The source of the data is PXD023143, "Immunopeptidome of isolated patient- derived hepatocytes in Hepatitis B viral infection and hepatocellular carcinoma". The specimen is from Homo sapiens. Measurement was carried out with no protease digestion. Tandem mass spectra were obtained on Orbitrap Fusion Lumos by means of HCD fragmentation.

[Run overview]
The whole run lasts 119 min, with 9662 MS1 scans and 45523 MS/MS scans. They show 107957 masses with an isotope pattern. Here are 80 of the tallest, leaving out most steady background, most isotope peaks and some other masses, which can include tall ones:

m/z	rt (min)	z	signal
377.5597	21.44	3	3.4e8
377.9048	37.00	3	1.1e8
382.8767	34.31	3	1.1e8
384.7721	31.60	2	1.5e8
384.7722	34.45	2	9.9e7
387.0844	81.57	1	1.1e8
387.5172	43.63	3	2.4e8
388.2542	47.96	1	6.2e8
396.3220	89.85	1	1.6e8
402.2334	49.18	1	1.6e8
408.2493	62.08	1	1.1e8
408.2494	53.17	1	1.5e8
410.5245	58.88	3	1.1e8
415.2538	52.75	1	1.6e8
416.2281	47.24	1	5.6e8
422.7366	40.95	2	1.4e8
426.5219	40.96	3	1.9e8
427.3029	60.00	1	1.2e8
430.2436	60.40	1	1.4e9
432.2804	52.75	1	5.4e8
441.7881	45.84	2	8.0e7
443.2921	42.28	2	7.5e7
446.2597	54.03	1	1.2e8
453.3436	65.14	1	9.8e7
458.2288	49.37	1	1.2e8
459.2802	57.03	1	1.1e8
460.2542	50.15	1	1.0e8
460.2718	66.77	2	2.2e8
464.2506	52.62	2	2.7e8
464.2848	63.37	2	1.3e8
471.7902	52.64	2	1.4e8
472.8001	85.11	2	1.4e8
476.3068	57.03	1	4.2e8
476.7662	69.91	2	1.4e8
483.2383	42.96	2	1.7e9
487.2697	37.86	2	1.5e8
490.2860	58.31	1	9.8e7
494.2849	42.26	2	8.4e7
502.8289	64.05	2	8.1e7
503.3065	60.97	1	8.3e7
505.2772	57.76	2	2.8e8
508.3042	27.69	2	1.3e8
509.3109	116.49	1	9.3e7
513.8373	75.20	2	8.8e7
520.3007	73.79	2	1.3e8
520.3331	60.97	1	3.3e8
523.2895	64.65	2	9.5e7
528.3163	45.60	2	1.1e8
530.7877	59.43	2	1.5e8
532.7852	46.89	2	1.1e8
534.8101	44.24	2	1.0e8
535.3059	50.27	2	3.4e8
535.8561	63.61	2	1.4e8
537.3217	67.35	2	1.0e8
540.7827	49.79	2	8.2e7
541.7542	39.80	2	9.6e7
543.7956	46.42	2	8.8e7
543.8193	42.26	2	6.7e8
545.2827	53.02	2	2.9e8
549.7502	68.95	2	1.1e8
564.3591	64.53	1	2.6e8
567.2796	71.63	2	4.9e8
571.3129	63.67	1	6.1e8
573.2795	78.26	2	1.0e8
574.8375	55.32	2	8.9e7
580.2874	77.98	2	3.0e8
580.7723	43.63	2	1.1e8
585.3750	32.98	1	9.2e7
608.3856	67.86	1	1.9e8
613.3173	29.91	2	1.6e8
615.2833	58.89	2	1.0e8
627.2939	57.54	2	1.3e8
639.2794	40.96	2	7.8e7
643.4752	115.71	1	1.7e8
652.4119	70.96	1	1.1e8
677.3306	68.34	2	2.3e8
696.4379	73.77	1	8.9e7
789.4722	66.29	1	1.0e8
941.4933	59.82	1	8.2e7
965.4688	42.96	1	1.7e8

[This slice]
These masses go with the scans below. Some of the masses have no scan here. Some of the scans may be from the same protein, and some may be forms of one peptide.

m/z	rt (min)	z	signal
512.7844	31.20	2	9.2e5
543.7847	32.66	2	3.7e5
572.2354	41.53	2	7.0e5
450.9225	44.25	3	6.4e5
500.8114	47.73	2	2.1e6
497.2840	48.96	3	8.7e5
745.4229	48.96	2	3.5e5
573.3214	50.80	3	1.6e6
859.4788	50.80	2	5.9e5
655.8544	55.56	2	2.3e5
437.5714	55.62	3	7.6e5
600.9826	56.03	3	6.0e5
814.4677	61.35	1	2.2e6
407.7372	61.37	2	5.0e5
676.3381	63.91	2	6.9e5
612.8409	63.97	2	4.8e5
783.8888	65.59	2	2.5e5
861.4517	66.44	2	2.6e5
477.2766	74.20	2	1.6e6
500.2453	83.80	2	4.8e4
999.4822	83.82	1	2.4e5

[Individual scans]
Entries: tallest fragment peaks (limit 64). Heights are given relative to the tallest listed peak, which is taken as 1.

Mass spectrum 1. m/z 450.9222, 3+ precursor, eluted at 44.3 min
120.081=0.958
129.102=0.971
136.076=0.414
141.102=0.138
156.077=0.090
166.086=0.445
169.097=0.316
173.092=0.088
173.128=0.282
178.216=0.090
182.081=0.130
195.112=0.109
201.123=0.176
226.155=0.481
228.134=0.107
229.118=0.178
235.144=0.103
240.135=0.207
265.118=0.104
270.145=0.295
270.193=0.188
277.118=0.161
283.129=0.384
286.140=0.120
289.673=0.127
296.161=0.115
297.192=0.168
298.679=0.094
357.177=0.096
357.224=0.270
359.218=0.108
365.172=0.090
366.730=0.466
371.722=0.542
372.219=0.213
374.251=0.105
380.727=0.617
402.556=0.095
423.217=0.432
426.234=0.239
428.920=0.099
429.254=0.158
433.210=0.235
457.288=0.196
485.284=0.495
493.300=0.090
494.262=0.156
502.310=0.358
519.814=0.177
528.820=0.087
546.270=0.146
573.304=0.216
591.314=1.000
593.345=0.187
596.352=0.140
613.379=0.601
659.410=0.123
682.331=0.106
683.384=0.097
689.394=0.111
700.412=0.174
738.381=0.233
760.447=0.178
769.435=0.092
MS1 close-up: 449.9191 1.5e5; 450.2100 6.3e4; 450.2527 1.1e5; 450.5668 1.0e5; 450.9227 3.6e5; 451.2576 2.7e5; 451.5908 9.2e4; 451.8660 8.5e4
Peak identities:
166.086 → y1 +F
494.262 → y4 +KAE
591.314 → y5 +P
296.161 → y5++
738.381 → y6 +F
270.193 → b2 +RL
357.224 → b3 +S
485.284 → b4 +Q
613.379 → b5 +K
760.447 → b6 +F
380.727 → b6++
429.254 → b7++ +P
493.300 → b8++ +K
528.820 → b9++ +A
593.345 → b10++ +E
277.118 → y2-H2O
573.304 → y5-H2O
596.352 → b5-NH3
298.679 → b5-NH3++
371.722 → b6-H2O++
519.814 → b9-H2O++
457.288 → a4
173.128 → int(LS-CO)
201.123 → int(LS)
226.155 → int(PK)
297.192 → int(PKA)
426.234 → int(PKAE)
120.081 → immonium F
Candidates:
1. RLSQKFPKAEF (high)
From: Albumin (ALB, P02769, Bos taurus), a common contaminant

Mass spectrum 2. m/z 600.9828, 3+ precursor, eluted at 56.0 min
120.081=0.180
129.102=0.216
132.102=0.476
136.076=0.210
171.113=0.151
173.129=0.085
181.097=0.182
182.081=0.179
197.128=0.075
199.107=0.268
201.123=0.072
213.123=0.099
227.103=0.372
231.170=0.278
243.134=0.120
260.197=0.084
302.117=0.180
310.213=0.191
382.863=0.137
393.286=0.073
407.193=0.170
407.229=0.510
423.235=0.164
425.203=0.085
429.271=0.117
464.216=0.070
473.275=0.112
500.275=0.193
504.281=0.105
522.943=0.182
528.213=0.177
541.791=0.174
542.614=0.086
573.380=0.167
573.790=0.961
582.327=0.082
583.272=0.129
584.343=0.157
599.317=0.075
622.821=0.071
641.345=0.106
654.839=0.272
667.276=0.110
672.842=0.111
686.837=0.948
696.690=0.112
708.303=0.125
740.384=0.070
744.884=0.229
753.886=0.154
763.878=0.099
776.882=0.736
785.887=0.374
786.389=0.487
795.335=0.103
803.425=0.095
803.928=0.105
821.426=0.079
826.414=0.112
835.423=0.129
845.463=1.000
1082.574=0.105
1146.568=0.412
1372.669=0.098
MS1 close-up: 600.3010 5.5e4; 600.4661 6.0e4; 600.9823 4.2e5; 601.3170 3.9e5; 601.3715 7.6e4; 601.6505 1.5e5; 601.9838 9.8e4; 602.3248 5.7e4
Peak identities:
132.102 → y1 +L
231.170 → y2 +V
429.271 → y4 +PT
171.113 → b2 +LG
845.463 → b8
423.235 → b8++
500.275 → b10++ +PG
1146.568 → b11 +M(ox)
573.790 → b11++
1372.669 → b13 +PE
686.837 → b13++
785.887 → b15++ +PT
835.423 → b16++ +V
1082.574 → b11-CH4SO
776.882 → b15-H2O++
826.414 → b16-H2O++
173.129 → int(TV-CO)
181.097 → int(PT-H2O)
199.107 → int(PT)
201.123 → int(TV)
227.103 → int(PE)
302.117 → int(PGM(ox))
425.203 → int(PEPT)
528.213 → int(PGM(ox)PE)
120.081 → immonium F
786.389 → b15++ iso1
Candidates:
1. LGFKRGADPGM(ox)PEPTVL (fairly high)
From: Mitochondrial import receptor subunit TOM7 homolog (TOMM7, Q9P0U1)

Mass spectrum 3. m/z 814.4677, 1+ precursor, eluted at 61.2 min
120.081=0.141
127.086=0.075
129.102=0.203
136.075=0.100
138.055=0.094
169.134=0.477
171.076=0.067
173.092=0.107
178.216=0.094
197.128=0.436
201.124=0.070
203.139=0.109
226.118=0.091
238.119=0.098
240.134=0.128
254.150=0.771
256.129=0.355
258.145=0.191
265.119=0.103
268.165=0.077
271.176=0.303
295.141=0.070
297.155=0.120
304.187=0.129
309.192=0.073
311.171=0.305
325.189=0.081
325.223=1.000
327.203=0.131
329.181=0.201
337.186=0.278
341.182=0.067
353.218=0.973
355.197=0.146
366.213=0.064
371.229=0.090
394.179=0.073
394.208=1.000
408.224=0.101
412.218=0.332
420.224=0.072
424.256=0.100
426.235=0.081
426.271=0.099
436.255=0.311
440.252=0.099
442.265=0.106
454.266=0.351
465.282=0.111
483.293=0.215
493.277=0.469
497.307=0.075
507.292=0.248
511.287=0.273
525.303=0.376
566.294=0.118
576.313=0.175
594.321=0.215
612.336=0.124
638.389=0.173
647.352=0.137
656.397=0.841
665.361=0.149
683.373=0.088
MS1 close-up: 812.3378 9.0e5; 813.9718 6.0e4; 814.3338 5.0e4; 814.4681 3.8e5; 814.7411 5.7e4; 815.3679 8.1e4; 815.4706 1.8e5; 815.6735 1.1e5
Peak identities:
203.139 → y2 +AL
304.187 → y3 +T
656.397 → y7
256.129 → b3 +SAP
355.197 → b4 +V
412.218 → b5 +G
511.287 → b6 +V
612.336 → b7 +T
683.373 → b8 +A
442.265 → y5-H2O
638.389 → y7-H2O
337.186 → b4-H2O
394.208 → b5-H2O
493.277 → b6-H2O
594.321 → b7-H2O
665.361 → b8-H2O
327.203 → a4
483.293 → a6
240.134 → int(GVT-H2O)
254.150 → int(PVG)
258.145 → int(GVT)
268.165 → int(APV)
325.189 → int(APVG)
329.181 → int(GVTA)
353.218 → int(PVGV)
454.266 → int(PVGVT)
525.303 → int(PVGVTA)
Candidates:
1. SAPVGVTAL (high)
From: Calpain-15 (CAPN15, O75808)

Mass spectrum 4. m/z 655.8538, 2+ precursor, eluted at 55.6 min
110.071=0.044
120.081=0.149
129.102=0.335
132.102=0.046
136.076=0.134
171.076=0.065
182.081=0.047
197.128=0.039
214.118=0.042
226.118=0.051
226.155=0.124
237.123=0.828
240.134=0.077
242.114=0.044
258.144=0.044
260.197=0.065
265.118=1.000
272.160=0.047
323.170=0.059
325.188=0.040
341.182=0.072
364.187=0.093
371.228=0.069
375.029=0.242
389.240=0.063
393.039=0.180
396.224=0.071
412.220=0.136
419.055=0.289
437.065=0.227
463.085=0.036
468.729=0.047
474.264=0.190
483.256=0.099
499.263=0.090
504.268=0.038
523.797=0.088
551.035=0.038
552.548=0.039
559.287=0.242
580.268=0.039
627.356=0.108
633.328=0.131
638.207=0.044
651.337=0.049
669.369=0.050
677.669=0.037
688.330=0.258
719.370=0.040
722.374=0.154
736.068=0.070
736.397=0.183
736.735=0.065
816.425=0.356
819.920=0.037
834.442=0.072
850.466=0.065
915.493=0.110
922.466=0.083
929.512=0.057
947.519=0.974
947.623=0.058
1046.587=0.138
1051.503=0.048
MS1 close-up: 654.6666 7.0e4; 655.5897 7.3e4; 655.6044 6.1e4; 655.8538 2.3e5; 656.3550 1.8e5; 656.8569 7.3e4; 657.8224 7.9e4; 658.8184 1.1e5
Peak identities:
132.102 → y1 +L
260.197 → y2 +K
389.240 → y3 +E
504.268 → y4 +D
651.337 → y5 +F
722.374 → y6 +A
850.466 → y7 +K
947.519 → y8 +P
474.264 → y8++
1046.587 → y9 +V
523.797 → y9++
265.118 → b2 +TY
364.187 → b3 +V
922.466 → b8
1051.503 → b9 +E
371.228 → y3-H2O
633.328 → y5-H2O
929.512 → y8-H2O
237.123 → a2
197.128 → int(VP)
226.155 → int(PK)
240.134 → int(EK-H2O)
258.144 → int(EK)
559.287 → int(PKAFD)
688.330 → int(PKAFDE)
120.081 → immonium F
136.076 → immonium Y
Candidates:
1. TYVPKAFDEKL (high)
From: Albumin (ALB, P02769, Bos taurus), a common contaminant

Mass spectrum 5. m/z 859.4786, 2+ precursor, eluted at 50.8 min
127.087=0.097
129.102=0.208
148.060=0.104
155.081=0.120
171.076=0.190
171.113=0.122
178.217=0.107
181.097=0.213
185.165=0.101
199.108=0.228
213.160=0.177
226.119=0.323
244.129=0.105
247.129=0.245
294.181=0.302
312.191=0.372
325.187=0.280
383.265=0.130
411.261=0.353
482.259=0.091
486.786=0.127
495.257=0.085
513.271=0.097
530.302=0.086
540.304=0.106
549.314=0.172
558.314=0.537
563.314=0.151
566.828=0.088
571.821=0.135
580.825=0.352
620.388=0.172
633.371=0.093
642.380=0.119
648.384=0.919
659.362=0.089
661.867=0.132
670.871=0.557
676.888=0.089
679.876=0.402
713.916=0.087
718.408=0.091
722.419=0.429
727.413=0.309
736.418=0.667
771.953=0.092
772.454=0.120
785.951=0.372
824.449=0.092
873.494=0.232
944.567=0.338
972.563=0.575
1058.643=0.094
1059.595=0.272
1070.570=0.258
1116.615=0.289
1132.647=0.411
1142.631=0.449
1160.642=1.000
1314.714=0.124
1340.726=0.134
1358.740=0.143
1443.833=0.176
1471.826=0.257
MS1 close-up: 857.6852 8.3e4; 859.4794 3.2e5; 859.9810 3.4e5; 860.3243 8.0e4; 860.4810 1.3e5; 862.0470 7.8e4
Peak identities:
148.060 → y1 +E
247.129 → y2 +V
558.314 → y5 +PTL
659.362 → y6 +T
1070.570 → y10
549.314 → b4
648.384 → b5 +V
873.494 → b7 +PQ
972.563 → b8 +V
486.786 → b8++
1059.595 → b9 +S
530.302 → b9++
1160.642 → b10 +T
580.825 → b10++
1358.740 → b12 +PT
679.876 → b12++
1471.826 → b13 +L
736.418 → b13++
785.951 → b14++ +V
540.304 → y5-H2O
1142.631 → b10-H2O
571.821 → b10-H2O++
1340.726 → b12-H2O
670.871 → b12-H2O++
620.388 → a5
944.567 → a8
1132.647 → a10
1443.833 → a13
171.113 → int(TP-CO)
181.097 → int(TP-H2O)
185.165 → int(LV-CO)
199.108 → int(TP)
213.160 → int(LV)
226.119 → int(PQ)
294.181 → int(PTL-H2O)
312.191 → int(PTL)
325.187 → int(VPQ)
411.261 → int(PTLV)
513.271 → int(PQVST)
Candidates:
1. YTRKVPQVSTPTLVE (high)
From: Albumin (ALB, P02769, Bos taurus), a common contaminant

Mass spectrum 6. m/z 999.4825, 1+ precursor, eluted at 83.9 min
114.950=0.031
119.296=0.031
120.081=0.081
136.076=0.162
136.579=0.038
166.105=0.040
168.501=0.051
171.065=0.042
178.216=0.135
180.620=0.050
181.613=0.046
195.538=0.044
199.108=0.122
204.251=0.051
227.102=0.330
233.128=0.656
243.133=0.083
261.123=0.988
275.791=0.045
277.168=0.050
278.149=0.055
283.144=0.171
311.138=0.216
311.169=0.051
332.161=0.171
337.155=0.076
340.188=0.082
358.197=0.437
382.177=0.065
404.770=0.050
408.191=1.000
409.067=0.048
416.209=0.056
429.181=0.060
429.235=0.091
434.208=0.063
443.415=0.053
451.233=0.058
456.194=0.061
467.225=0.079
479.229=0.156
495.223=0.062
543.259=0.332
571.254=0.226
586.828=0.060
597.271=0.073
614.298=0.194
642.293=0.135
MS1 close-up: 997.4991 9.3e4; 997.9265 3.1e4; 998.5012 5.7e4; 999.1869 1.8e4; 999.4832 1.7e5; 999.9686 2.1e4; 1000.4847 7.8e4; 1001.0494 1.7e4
Peak identities:
358.197 → y3 +PEL
429.235 → y4 +A
261.123 → b2 +PY
408.191 → b3 +F
571.254 → b4 +Y
642.293 → b5 +A
243.133 → y2-H2O
340.188 → y3-H2O
233.128 → a2
543.259 → a4
614.298 → a5
199.108 → int(PE-CO)
227.102 → int(PE)
283.144 → int(YF-CO)
311.138 → int(YF)
332.161 → int(YAP)
382.177 → int(FYA)
479.229 → int(FYAP)
120.081 → immonium F
136.076 → immonium Y
Candidates:
1. PYFYAPEL (high)
From: Albumin (ALB, P02769, Bos taurus), a common contaminant

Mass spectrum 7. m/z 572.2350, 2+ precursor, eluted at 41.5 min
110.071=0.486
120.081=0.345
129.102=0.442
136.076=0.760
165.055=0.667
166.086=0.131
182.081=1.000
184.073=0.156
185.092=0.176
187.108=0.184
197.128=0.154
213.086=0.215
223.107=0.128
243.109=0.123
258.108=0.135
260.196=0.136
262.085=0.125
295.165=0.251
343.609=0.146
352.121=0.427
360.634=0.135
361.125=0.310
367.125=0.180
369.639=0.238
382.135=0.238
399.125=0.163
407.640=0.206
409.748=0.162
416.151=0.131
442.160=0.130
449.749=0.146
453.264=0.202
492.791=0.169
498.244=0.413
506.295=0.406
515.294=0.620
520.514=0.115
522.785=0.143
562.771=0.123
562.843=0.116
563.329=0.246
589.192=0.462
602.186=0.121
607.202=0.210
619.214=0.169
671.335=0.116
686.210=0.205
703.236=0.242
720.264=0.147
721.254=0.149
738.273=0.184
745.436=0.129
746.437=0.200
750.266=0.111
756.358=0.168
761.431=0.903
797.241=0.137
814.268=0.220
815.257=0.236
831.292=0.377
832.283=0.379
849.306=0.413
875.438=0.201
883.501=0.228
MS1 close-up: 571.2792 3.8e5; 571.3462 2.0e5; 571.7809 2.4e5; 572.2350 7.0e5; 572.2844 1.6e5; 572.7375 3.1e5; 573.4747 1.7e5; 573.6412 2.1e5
Peak identities:
182.081 → y1 +Y
295.165 → y2 +I
607.202 → b5
849.306 → b7 +NQ
213.086 → b2-H2O
442.160 → b4-H2O
589.192 → b5-H2O
703.236 → b6-H2O
831.292 → b7-H2O
832.283 → b7-NH3
136.076 → immonium Y
Candidates:
1. ETDNM(ox)NQIY (high)
From: Serine/threonine-protein phosphatase 5 (PPP5C, P53041)

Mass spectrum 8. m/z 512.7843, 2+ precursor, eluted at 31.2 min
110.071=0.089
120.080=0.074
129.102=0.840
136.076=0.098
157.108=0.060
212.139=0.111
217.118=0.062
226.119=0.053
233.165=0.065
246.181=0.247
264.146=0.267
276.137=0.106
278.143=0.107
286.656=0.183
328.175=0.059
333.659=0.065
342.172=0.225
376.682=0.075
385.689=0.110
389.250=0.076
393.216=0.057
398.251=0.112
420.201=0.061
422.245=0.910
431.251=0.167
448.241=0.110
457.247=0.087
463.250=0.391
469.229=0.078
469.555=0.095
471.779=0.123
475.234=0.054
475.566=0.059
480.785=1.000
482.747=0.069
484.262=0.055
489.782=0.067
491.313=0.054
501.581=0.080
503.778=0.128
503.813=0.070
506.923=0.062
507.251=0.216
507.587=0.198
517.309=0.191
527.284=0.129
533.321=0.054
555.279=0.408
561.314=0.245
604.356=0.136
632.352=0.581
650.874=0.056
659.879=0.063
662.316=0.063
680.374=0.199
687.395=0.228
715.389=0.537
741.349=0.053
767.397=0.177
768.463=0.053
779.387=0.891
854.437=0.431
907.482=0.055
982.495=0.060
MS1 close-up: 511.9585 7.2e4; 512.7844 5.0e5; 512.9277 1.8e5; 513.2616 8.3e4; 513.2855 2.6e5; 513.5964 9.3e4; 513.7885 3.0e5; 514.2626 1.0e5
Peak identities:
246.181 → y2 +KV
393.216 → y3 +M(ox)
398.251 → b3 +RQL
561.314 → b4 +Y
632.352 → b5 +A
779.387 → b6 +M(ox)
907.482 → b7 +K
715.389 → b6-CH4SO
533.321 → a4
604.356 → a5
480.785 → precursor-CH4SO++
503.778 → precursor-H2O++
136.076 → immonium Y
Candidates:
1. RQLYAM(ox)KV (fairly high)
From: Ribosomal protein S6 kinase alpha-3 (RPS6KA3, P51812)
Probably co-isolated: FRNHQSSYQTRL, 3+, precursor 512.93. Ions: y3 389.250, y4 517.309, b4 555.279, y5 680.374, y7 854.437, y8 982.495

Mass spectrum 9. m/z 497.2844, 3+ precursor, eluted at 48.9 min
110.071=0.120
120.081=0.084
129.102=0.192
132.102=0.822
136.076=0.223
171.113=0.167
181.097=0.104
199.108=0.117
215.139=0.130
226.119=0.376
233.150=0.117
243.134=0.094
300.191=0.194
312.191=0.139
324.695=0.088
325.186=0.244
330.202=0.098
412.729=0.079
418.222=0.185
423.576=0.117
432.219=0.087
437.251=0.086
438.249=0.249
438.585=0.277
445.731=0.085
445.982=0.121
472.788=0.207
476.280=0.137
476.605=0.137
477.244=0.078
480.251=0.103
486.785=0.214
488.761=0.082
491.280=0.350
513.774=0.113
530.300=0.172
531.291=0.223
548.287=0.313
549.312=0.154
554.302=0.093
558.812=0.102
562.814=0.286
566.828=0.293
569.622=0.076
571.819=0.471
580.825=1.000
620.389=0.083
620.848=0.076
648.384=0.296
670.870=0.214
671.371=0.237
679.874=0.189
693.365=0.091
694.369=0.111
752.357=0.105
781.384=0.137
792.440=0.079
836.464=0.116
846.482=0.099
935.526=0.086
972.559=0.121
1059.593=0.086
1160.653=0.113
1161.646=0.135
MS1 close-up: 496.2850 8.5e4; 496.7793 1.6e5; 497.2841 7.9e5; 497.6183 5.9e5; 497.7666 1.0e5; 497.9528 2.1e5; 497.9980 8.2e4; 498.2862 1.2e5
Against scan 5, the neutral mass is about 228.11 Da lighter. Recurring here: scan 5's b5, b8, b8++, b9, b9++, b10, b10++ and b12++. Shifted by that mass: that scan's y5 to 330.202 (y3 here).
Peak identities:
132.102 → y1 +L
233.150 → y2 +T
330.202 → y3 +P
549.312 → b4
648.384 → b5 +V
324.695 → b5++
437.251 → b7++ +PQ
972.559 → b8 +V
486.785 → b8++
1059.593 → b9 +S
530.300 → b9++
1160.653 → b10 +T
580.825 → b10++
679.874 → b12++ +PT
215.139 → y2-H2O
312.191 → y3-H2O
571.819 → b10-H2O++
670.870 → b12-H2O++
620.389 → a5
491.280 → precursor-H2O+++
171.113 → int(TP-CO)
181.097 → int(TP-H2O)
199.108 → int(TP)
226.119 → int(PQ)
325.186 → int(VPQ)
136.076 → immonium Y
671.371 → b12-H2O++ iso1
1161.646 → b10 iso1
Candidates:
1. YTRKVPQVSTPTL (high)
From: Albumin (ALB, P02769, Bos taurus), a common contaminant

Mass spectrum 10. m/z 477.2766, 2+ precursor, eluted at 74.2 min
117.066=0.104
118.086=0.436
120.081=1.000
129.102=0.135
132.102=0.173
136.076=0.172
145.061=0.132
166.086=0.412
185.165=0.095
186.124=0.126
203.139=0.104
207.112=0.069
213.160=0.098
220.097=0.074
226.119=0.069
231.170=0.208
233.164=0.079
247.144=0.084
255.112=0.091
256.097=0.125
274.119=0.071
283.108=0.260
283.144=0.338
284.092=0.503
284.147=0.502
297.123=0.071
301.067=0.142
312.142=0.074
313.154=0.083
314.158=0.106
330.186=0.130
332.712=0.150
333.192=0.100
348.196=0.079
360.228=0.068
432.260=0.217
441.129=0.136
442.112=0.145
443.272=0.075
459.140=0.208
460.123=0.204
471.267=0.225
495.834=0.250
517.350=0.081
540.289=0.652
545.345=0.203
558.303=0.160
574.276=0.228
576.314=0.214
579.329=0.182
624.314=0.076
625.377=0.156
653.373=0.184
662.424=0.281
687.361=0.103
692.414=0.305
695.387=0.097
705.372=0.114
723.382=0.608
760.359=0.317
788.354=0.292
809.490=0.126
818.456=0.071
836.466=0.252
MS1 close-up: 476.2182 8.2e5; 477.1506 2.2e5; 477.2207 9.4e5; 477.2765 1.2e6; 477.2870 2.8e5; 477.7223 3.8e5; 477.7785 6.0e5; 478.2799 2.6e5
Peak identities:
118.086 → y1 +V
231.170 → y2 +L
662.424 → y6
809.490 → y7 +F
145.061 → b2 +GS
576.314 → b6
723.382 → b7 +F
836.466 → b8 +L
213.160 → y2-H2O
360.228 → y3-H2O
274.119 → b3-H2O
558.303 → b6-H2O
705.372 → b7-H2O
818.456 → b8-H2O
117.066 → a2
695.387 → a7
333.192 → int(FGK)
432.260 → int(FGKV)
120.081 → immonium F
Candidates:
1. GSFGKVFLV (high)
From: Ribosomal protein S6 kinase alpha-3 (RPS6KA3, P51812) (or a close relative)

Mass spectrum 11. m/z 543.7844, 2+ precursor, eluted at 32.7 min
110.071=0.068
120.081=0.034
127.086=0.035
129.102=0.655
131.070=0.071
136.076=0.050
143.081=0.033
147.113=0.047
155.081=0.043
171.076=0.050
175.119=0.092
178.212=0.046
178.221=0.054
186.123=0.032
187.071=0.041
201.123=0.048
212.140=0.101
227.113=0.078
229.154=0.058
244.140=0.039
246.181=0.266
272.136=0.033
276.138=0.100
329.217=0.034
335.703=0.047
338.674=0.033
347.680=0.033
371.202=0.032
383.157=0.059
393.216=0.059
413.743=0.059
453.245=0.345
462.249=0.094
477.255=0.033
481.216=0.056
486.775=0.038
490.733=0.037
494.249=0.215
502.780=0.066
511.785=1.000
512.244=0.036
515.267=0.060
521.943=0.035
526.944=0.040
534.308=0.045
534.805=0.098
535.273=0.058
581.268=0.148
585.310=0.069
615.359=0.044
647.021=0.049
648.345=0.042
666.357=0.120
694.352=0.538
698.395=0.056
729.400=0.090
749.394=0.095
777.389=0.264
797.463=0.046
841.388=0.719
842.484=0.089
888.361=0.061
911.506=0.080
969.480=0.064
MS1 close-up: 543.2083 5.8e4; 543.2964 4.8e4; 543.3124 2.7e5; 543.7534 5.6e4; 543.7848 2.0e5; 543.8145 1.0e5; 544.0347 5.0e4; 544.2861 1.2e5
Peak identities:
246.181 → y2 +KV
393.216 → y3 +M(ox)
244.140 → b2 +RS
581.268 → b5 +YSS
694.352 → b6 +L
347.680 → b6++
841.388 → b7 +M(ox)
969.480 → b8 +K
229.154 → y2-NH3
329.217 → y3-CH4SO
227.113 → b2-NH3
338.674 → b6-H2O++
777.389 → b7-CH4SO
666.357 → a6
511.785 → precursor-CH4SO++
535.273 → precursor-NH3++
136.076 → immonium Y
Candidates:
1. RSYSSLM(ox)KV (high)
From: Coiled-coil domain-containing protein 25 (CCDC25, Q86WR0)
Probably co-isolated: SRLNNIVNR, 2+, precursor 543.31. Ions: y1 175.119, b5 585.310, y5 615.359, b6 698.395, y6 729.400, b7 797.463, y7 842.484, b8 911.506

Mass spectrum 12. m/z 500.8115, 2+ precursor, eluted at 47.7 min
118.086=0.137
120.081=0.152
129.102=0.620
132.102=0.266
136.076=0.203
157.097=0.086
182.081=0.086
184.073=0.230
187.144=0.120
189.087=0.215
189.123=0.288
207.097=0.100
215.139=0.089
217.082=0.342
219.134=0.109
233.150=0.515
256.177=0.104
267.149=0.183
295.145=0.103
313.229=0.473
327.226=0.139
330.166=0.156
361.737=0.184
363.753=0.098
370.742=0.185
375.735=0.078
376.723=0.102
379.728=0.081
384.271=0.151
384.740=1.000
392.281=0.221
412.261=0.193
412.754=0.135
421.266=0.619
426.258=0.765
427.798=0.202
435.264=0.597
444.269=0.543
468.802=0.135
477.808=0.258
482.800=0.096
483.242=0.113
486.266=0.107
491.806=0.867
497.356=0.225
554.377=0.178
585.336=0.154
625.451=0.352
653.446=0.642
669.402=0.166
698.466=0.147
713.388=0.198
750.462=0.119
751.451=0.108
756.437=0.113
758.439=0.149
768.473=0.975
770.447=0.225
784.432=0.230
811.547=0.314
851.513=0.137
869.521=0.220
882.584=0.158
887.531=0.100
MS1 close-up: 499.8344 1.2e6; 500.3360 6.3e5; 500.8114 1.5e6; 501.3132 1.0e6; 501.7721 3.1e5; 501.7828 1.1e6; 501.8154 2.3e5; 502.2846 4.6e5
Peak identities:
132.102 → y1 +I
233.150 → y2 +T
256.177 → b2 +RV
384.271 → b3 +K
497.356 → b4 +L
554.377 → b5 +G
653.446 → b6 +V
327.226 → b6++
768.473 → b7 +D
384.740 → b7++
869.521 → b8 +T
435.264 → b8++
215.139 → y2-H2O
330.166 → y3-H2O
750.462 → b7-H2O
751.451 → b7-NH3
375.735 → b7-H2O++
851.513 → b8-H2O
426.258 → b8-H2O++
625.451 → a6
491.806 → precursor-H2O++
129.102 → int(GV-CO)
157.097 → int(GV)
189.087 → int(DT-CO)
217.082 → int(DT)
Candidates:
1. RVKLGVDTI (high)
From: UBX domain-containing protein 6 (UBXN6, Q9BZV1)

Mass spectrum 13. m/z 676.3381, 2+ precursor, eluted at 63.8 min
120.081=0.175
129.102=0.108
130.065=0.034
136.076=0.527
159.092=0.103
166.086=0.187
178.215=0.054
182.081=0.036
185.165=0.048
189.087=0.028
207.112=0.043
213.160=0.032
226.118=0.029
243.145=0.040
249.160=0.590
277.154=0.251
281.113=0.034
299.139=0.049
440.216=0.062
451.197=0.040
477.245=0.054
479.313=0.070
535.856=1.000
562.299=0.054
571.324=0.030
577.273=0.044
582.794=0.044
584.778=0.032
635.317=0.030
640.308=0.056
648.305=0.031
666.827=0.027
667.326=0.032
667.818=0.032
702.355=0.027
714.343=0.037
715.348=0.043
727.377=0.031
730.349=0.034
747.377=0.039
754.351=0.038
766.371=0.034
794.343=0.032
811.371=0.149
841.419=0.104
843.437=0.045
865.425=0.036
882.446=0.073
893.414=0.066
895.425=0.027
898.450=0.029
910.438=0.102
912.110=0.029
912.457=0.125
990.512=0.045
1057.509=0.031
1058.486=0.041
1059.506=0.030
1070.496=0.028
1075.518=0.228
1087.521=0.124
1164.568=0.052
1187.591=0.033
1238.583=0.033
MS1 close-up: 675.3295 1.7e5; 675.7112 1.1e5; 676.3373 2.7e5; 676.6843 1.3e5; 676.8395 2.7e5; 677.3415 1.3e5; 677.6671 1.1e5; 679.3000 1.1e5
Peak identities:
166.086 → y1 +F
727.377 → y6
841.419 → y7 +N
912.457 → y8 +A
1075.518 → y9 +Y
1238.583 → y10 +Y
277.154 → b2 +LY
440.216 → b3 +Y
1087.521 → b9
895.425 → y8-NH3
1058.486 → y9-NH3
898.450 → b7-H2O
1070.496 → b9-NH3
249.160 → a2
667.326 → precursor-H2O++
667.818 → precursor-NH3++
243.145 → int(NK)
477.245 → int(YANK)
120.081 → immonium F
136.076 → immonium Y
Candidates:
1. LYYANKYNGVF (high)
From: Albumin (ALB, P02769, Bos taurus), a common contaminant

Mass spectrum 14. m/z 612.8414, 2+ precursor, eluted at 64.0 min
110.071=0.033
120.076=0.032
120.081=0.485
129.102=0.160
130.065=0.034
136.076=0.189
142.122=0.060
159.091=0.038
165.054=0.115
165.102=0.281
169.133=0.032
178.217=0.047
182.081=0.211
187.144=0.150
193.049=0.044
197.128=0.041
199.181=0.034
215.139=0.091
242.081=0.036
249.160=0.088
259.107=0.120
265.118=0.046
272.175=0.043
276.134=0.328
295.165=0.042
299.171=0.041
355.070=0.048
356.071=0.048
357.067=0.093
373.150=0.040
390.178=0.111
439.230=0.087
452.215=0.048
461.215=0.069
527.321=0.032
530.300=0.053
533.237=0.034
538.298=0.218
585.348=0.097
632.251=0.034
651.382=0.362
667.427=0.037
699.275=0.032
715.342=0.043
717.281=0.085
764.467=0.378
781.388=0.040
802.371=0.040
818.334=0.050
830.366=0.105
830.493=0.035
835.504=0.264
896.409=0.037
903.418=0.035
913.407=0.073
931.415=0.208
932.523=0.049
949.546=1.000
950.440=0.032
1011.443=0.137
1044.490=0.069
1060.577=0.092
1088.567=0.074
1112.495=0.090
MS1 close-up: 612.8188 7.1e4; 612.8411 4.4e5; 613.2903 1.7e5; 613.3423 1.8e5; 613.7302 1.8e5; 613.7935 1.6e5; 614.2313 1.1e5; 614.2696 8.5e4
Peak identities:
439.230 → y3 +RYT
538.298 → y4 +V
651.382 → y5 +L
764.467 → y6 +L
835.504 → y7 +A
949.546 → y8 +N
276.134 → b2 +FQ
390.178 → b3 +N
461.215 → b4 +A
265.118 → y2-H2O
932.523 → y8-NH3
1060.577 → y9-NH3
530.300 → y9-H2O++
259.107 → b2-NH3
373.150 → b3-NH3
299.171 → int(NAL)
120.081 → immonium F
136.076 → immonium Y
Candidates:
1. FQNALLVRYT (low)
2. FQNALIVRYT (low)
From: Albumin (ALB, P02769, Bos taurus), a common contaminant

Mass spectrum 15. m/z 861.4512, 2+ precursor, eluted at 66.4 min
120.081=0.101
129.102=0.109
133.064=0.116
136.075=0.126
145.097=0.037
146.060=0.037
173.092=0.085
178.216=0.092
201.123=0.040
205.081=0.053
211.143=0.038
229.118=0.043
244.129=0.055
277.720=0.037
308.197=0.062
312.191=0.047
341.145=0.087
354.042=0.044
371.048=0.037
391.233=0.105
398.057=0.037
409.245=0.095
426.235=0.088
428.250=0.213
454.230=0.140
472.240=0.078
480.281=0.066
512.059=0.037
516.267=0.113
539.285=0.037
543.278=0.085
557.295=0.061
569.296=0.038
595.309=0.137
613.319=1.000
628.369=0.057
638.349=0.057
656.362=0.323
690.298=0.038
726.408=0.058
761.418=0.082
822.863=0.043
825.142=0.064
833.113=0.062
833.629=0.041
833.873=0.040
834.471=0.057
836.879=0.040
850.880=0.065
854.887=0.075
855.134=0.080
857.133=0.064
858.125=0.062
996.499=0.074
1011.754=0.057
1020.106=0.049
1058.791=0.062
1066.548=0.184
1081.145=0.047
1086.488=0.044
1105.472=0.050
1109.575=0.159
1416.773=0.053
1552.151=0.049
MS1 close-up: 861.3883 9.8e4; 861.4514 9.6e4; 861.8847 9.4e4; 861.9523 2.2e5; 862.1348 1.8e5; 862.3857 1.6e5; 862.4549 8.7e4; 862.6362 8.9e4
Peak identities:
205.081 → y2 +AD
516.267 → y5 +PLT
613.319 → y6 +P
726.408 → y7 +L
1066.548 → y10 +PEN
229.118 → b2 +VE
472.240 → b4 +KD
543.278 → b5 +A
656.362 → b6 +I
996.499 → b9 +PEN
1109.575 → b10 +L
1416.773 → b13 +PPL
595.309 → y6-H2O
454.230 → b4-H2O
638.349 → b6-H2O
201.123 → a2
628.369 → a6
145.097 → int(TA-CO)
173.092 → int(TA)
211.143 → int(IP)
244.129 → int(KD)
308.197 → int(LPP)
312.191 → int(PLT)
341.145 → int(PEN)
409.245 → int(PPLT)
428.250 → int(KDAI)
480.281 → int(PPLTA)
Candidates:
1. VEKDAIPENLPPLTAD (high)
From: Albumin (ALB, P02769, Bos taurus), a common contaminant

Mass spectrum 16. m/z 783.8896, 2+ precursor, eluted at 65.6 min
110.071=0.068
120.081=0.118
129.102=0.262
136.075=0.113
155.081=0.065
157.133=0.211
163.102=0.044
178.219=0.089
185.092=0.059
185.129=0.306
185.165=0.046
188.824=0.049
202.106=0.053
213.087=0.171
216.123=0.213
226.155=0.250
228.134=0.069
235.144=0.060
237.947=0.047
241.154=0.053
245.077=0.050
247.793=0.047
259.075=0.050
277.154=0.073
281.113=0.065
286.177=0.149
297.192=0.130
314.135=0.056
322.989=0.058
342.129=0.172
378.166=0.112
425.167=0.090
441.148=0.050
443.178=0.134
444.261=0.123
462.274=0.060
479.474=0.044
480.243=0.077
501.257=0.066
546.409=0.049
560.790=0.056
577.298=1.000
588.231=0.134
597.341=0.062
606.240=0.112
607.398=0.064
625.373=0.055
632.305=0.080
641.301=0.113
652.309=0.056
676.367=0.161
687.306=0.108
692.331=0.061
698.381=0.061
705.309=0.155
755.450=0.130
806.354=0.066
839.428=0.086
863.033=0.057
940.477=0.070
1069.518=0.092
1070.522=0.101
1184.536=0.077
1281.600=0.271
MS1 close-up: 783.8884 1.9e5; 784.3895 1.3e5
Peak identities:
281.113 → y2 +FD
480.243 → y4 +KA
577.298 → y5 +P
676.367 → y6 +V
839.428 → y7 +Y
940.477 → y8 +T
1069.518 → y9 +E
1184.536 → y10 +D
1281.600 → y11 +P
641.301 → y11++
185.129 → b2 +AL
286.177 → b3 +T
157.133 → a2
185.092 → int(PD-CO)
213.087 → int(PD)
226.155 → int(PK)
245.077 → int(DE)
297.192 → int(PKA)
314.135 → int(TPD)
342.129 → int(PDE)
443.178 → int(TPDE)
444.261 → int(PKAF)
606.240 → int(PDETY)
705.309 → int(PDETYV)
120.081 → immonium F
136.075 → immonium Y
1070.522 → y9 iso1
Candidates:
1. ALTPDETYVPKAFD (high)
From: Albumin (ALB, P02769, Bos taurus), a common contaminant

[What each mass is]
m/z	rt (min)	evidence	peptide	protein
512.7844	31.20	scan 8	RQLYAM(ox)KV	RPS6KA3
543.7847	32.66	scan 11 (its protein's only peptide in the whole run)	RSYSSLM(ox)KV	CCDC25 (rests on one peptide)
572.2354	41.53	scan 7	ETDNM(ox)NQIY	PPP5C
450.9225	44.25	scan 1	RLSQKFPKAEF	ALB of Bos taurus, a contaminant
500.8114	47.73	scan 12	RVKLGVDTI	UBXN6
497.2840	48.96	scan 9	YTRKVPQVSTPTL	ALB of Bos taurus, a contaminant
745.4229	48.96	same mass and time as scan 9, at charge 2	YTRKVPQVSTPTL	ALB of Bos taurus, a contaminant
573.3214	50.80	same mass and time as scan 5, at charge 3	YTRKVPQVSTPTLVE	ALB of Bos taurus, a contaminant
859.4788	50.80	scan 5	YTRKVPQVSTPTLVE	ALB of Bos taurus, a contaminant
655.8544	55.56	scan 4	TYVPKAFDEKL	ALB of Bos taurus, a contaminant
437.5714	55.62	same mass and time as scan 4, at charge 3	TYVPKAFDEKL	ALB of Bos taurus, a contaminant
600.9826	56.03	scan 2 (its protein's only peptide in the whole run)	LGFKRGADPGM(ox)PEPTVL	TOMM7 (rests on one peptide)
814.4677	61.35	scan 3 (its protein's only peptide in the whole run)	SAPVGVTAL	CAPN15 (rests on one peptide)
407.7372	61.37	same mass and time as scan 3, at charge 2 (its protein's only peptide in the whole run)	SAPVGVTAL	CAPN15 (rests on one peptide)
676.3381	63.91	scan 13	LYYANKYNGVF	ALB of Bos taurus, a contaminant
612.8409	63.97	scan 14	FQNALLVRYT (I or L uncertain)	ALB of Bos taurus, a contaminant
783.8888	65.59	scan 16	ALTPDETYVPKAFD	ALB of Bos taurus, a contaminant
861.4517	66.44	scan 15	VEKDAIPENLPPLTAD	ALB of Bos taurus, a contaminant
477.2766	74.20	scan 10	GSFGKVFLV	RPS6KA3 (or a close relative)
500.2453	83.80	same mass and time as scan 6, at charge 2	PYFYAPEL	ALB of Bos taurus, a contaminant
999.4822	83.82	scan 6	PYFYAPEL	ALB of Bos taurus, a contaminant

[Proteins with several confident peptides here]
- Scans 1, 4, 5, 6, 9, 13, 14, 15 and 16: 9 peptides of Albumin (ALB, P02769, Bos taurus), a common contaminant. These scans cover residues 170-188, 241-251, 316-331, 426-448 and 513-529 of its 607 residues.
- Scans 8 and 10: 2 peptides of Ribosomal protein S6 kinase alpha-3 (RPS6KA3, P51812). These scans cover residues 77-85 and 94-101 of its 740 residues. 1 of the peptides could also come from a close relative.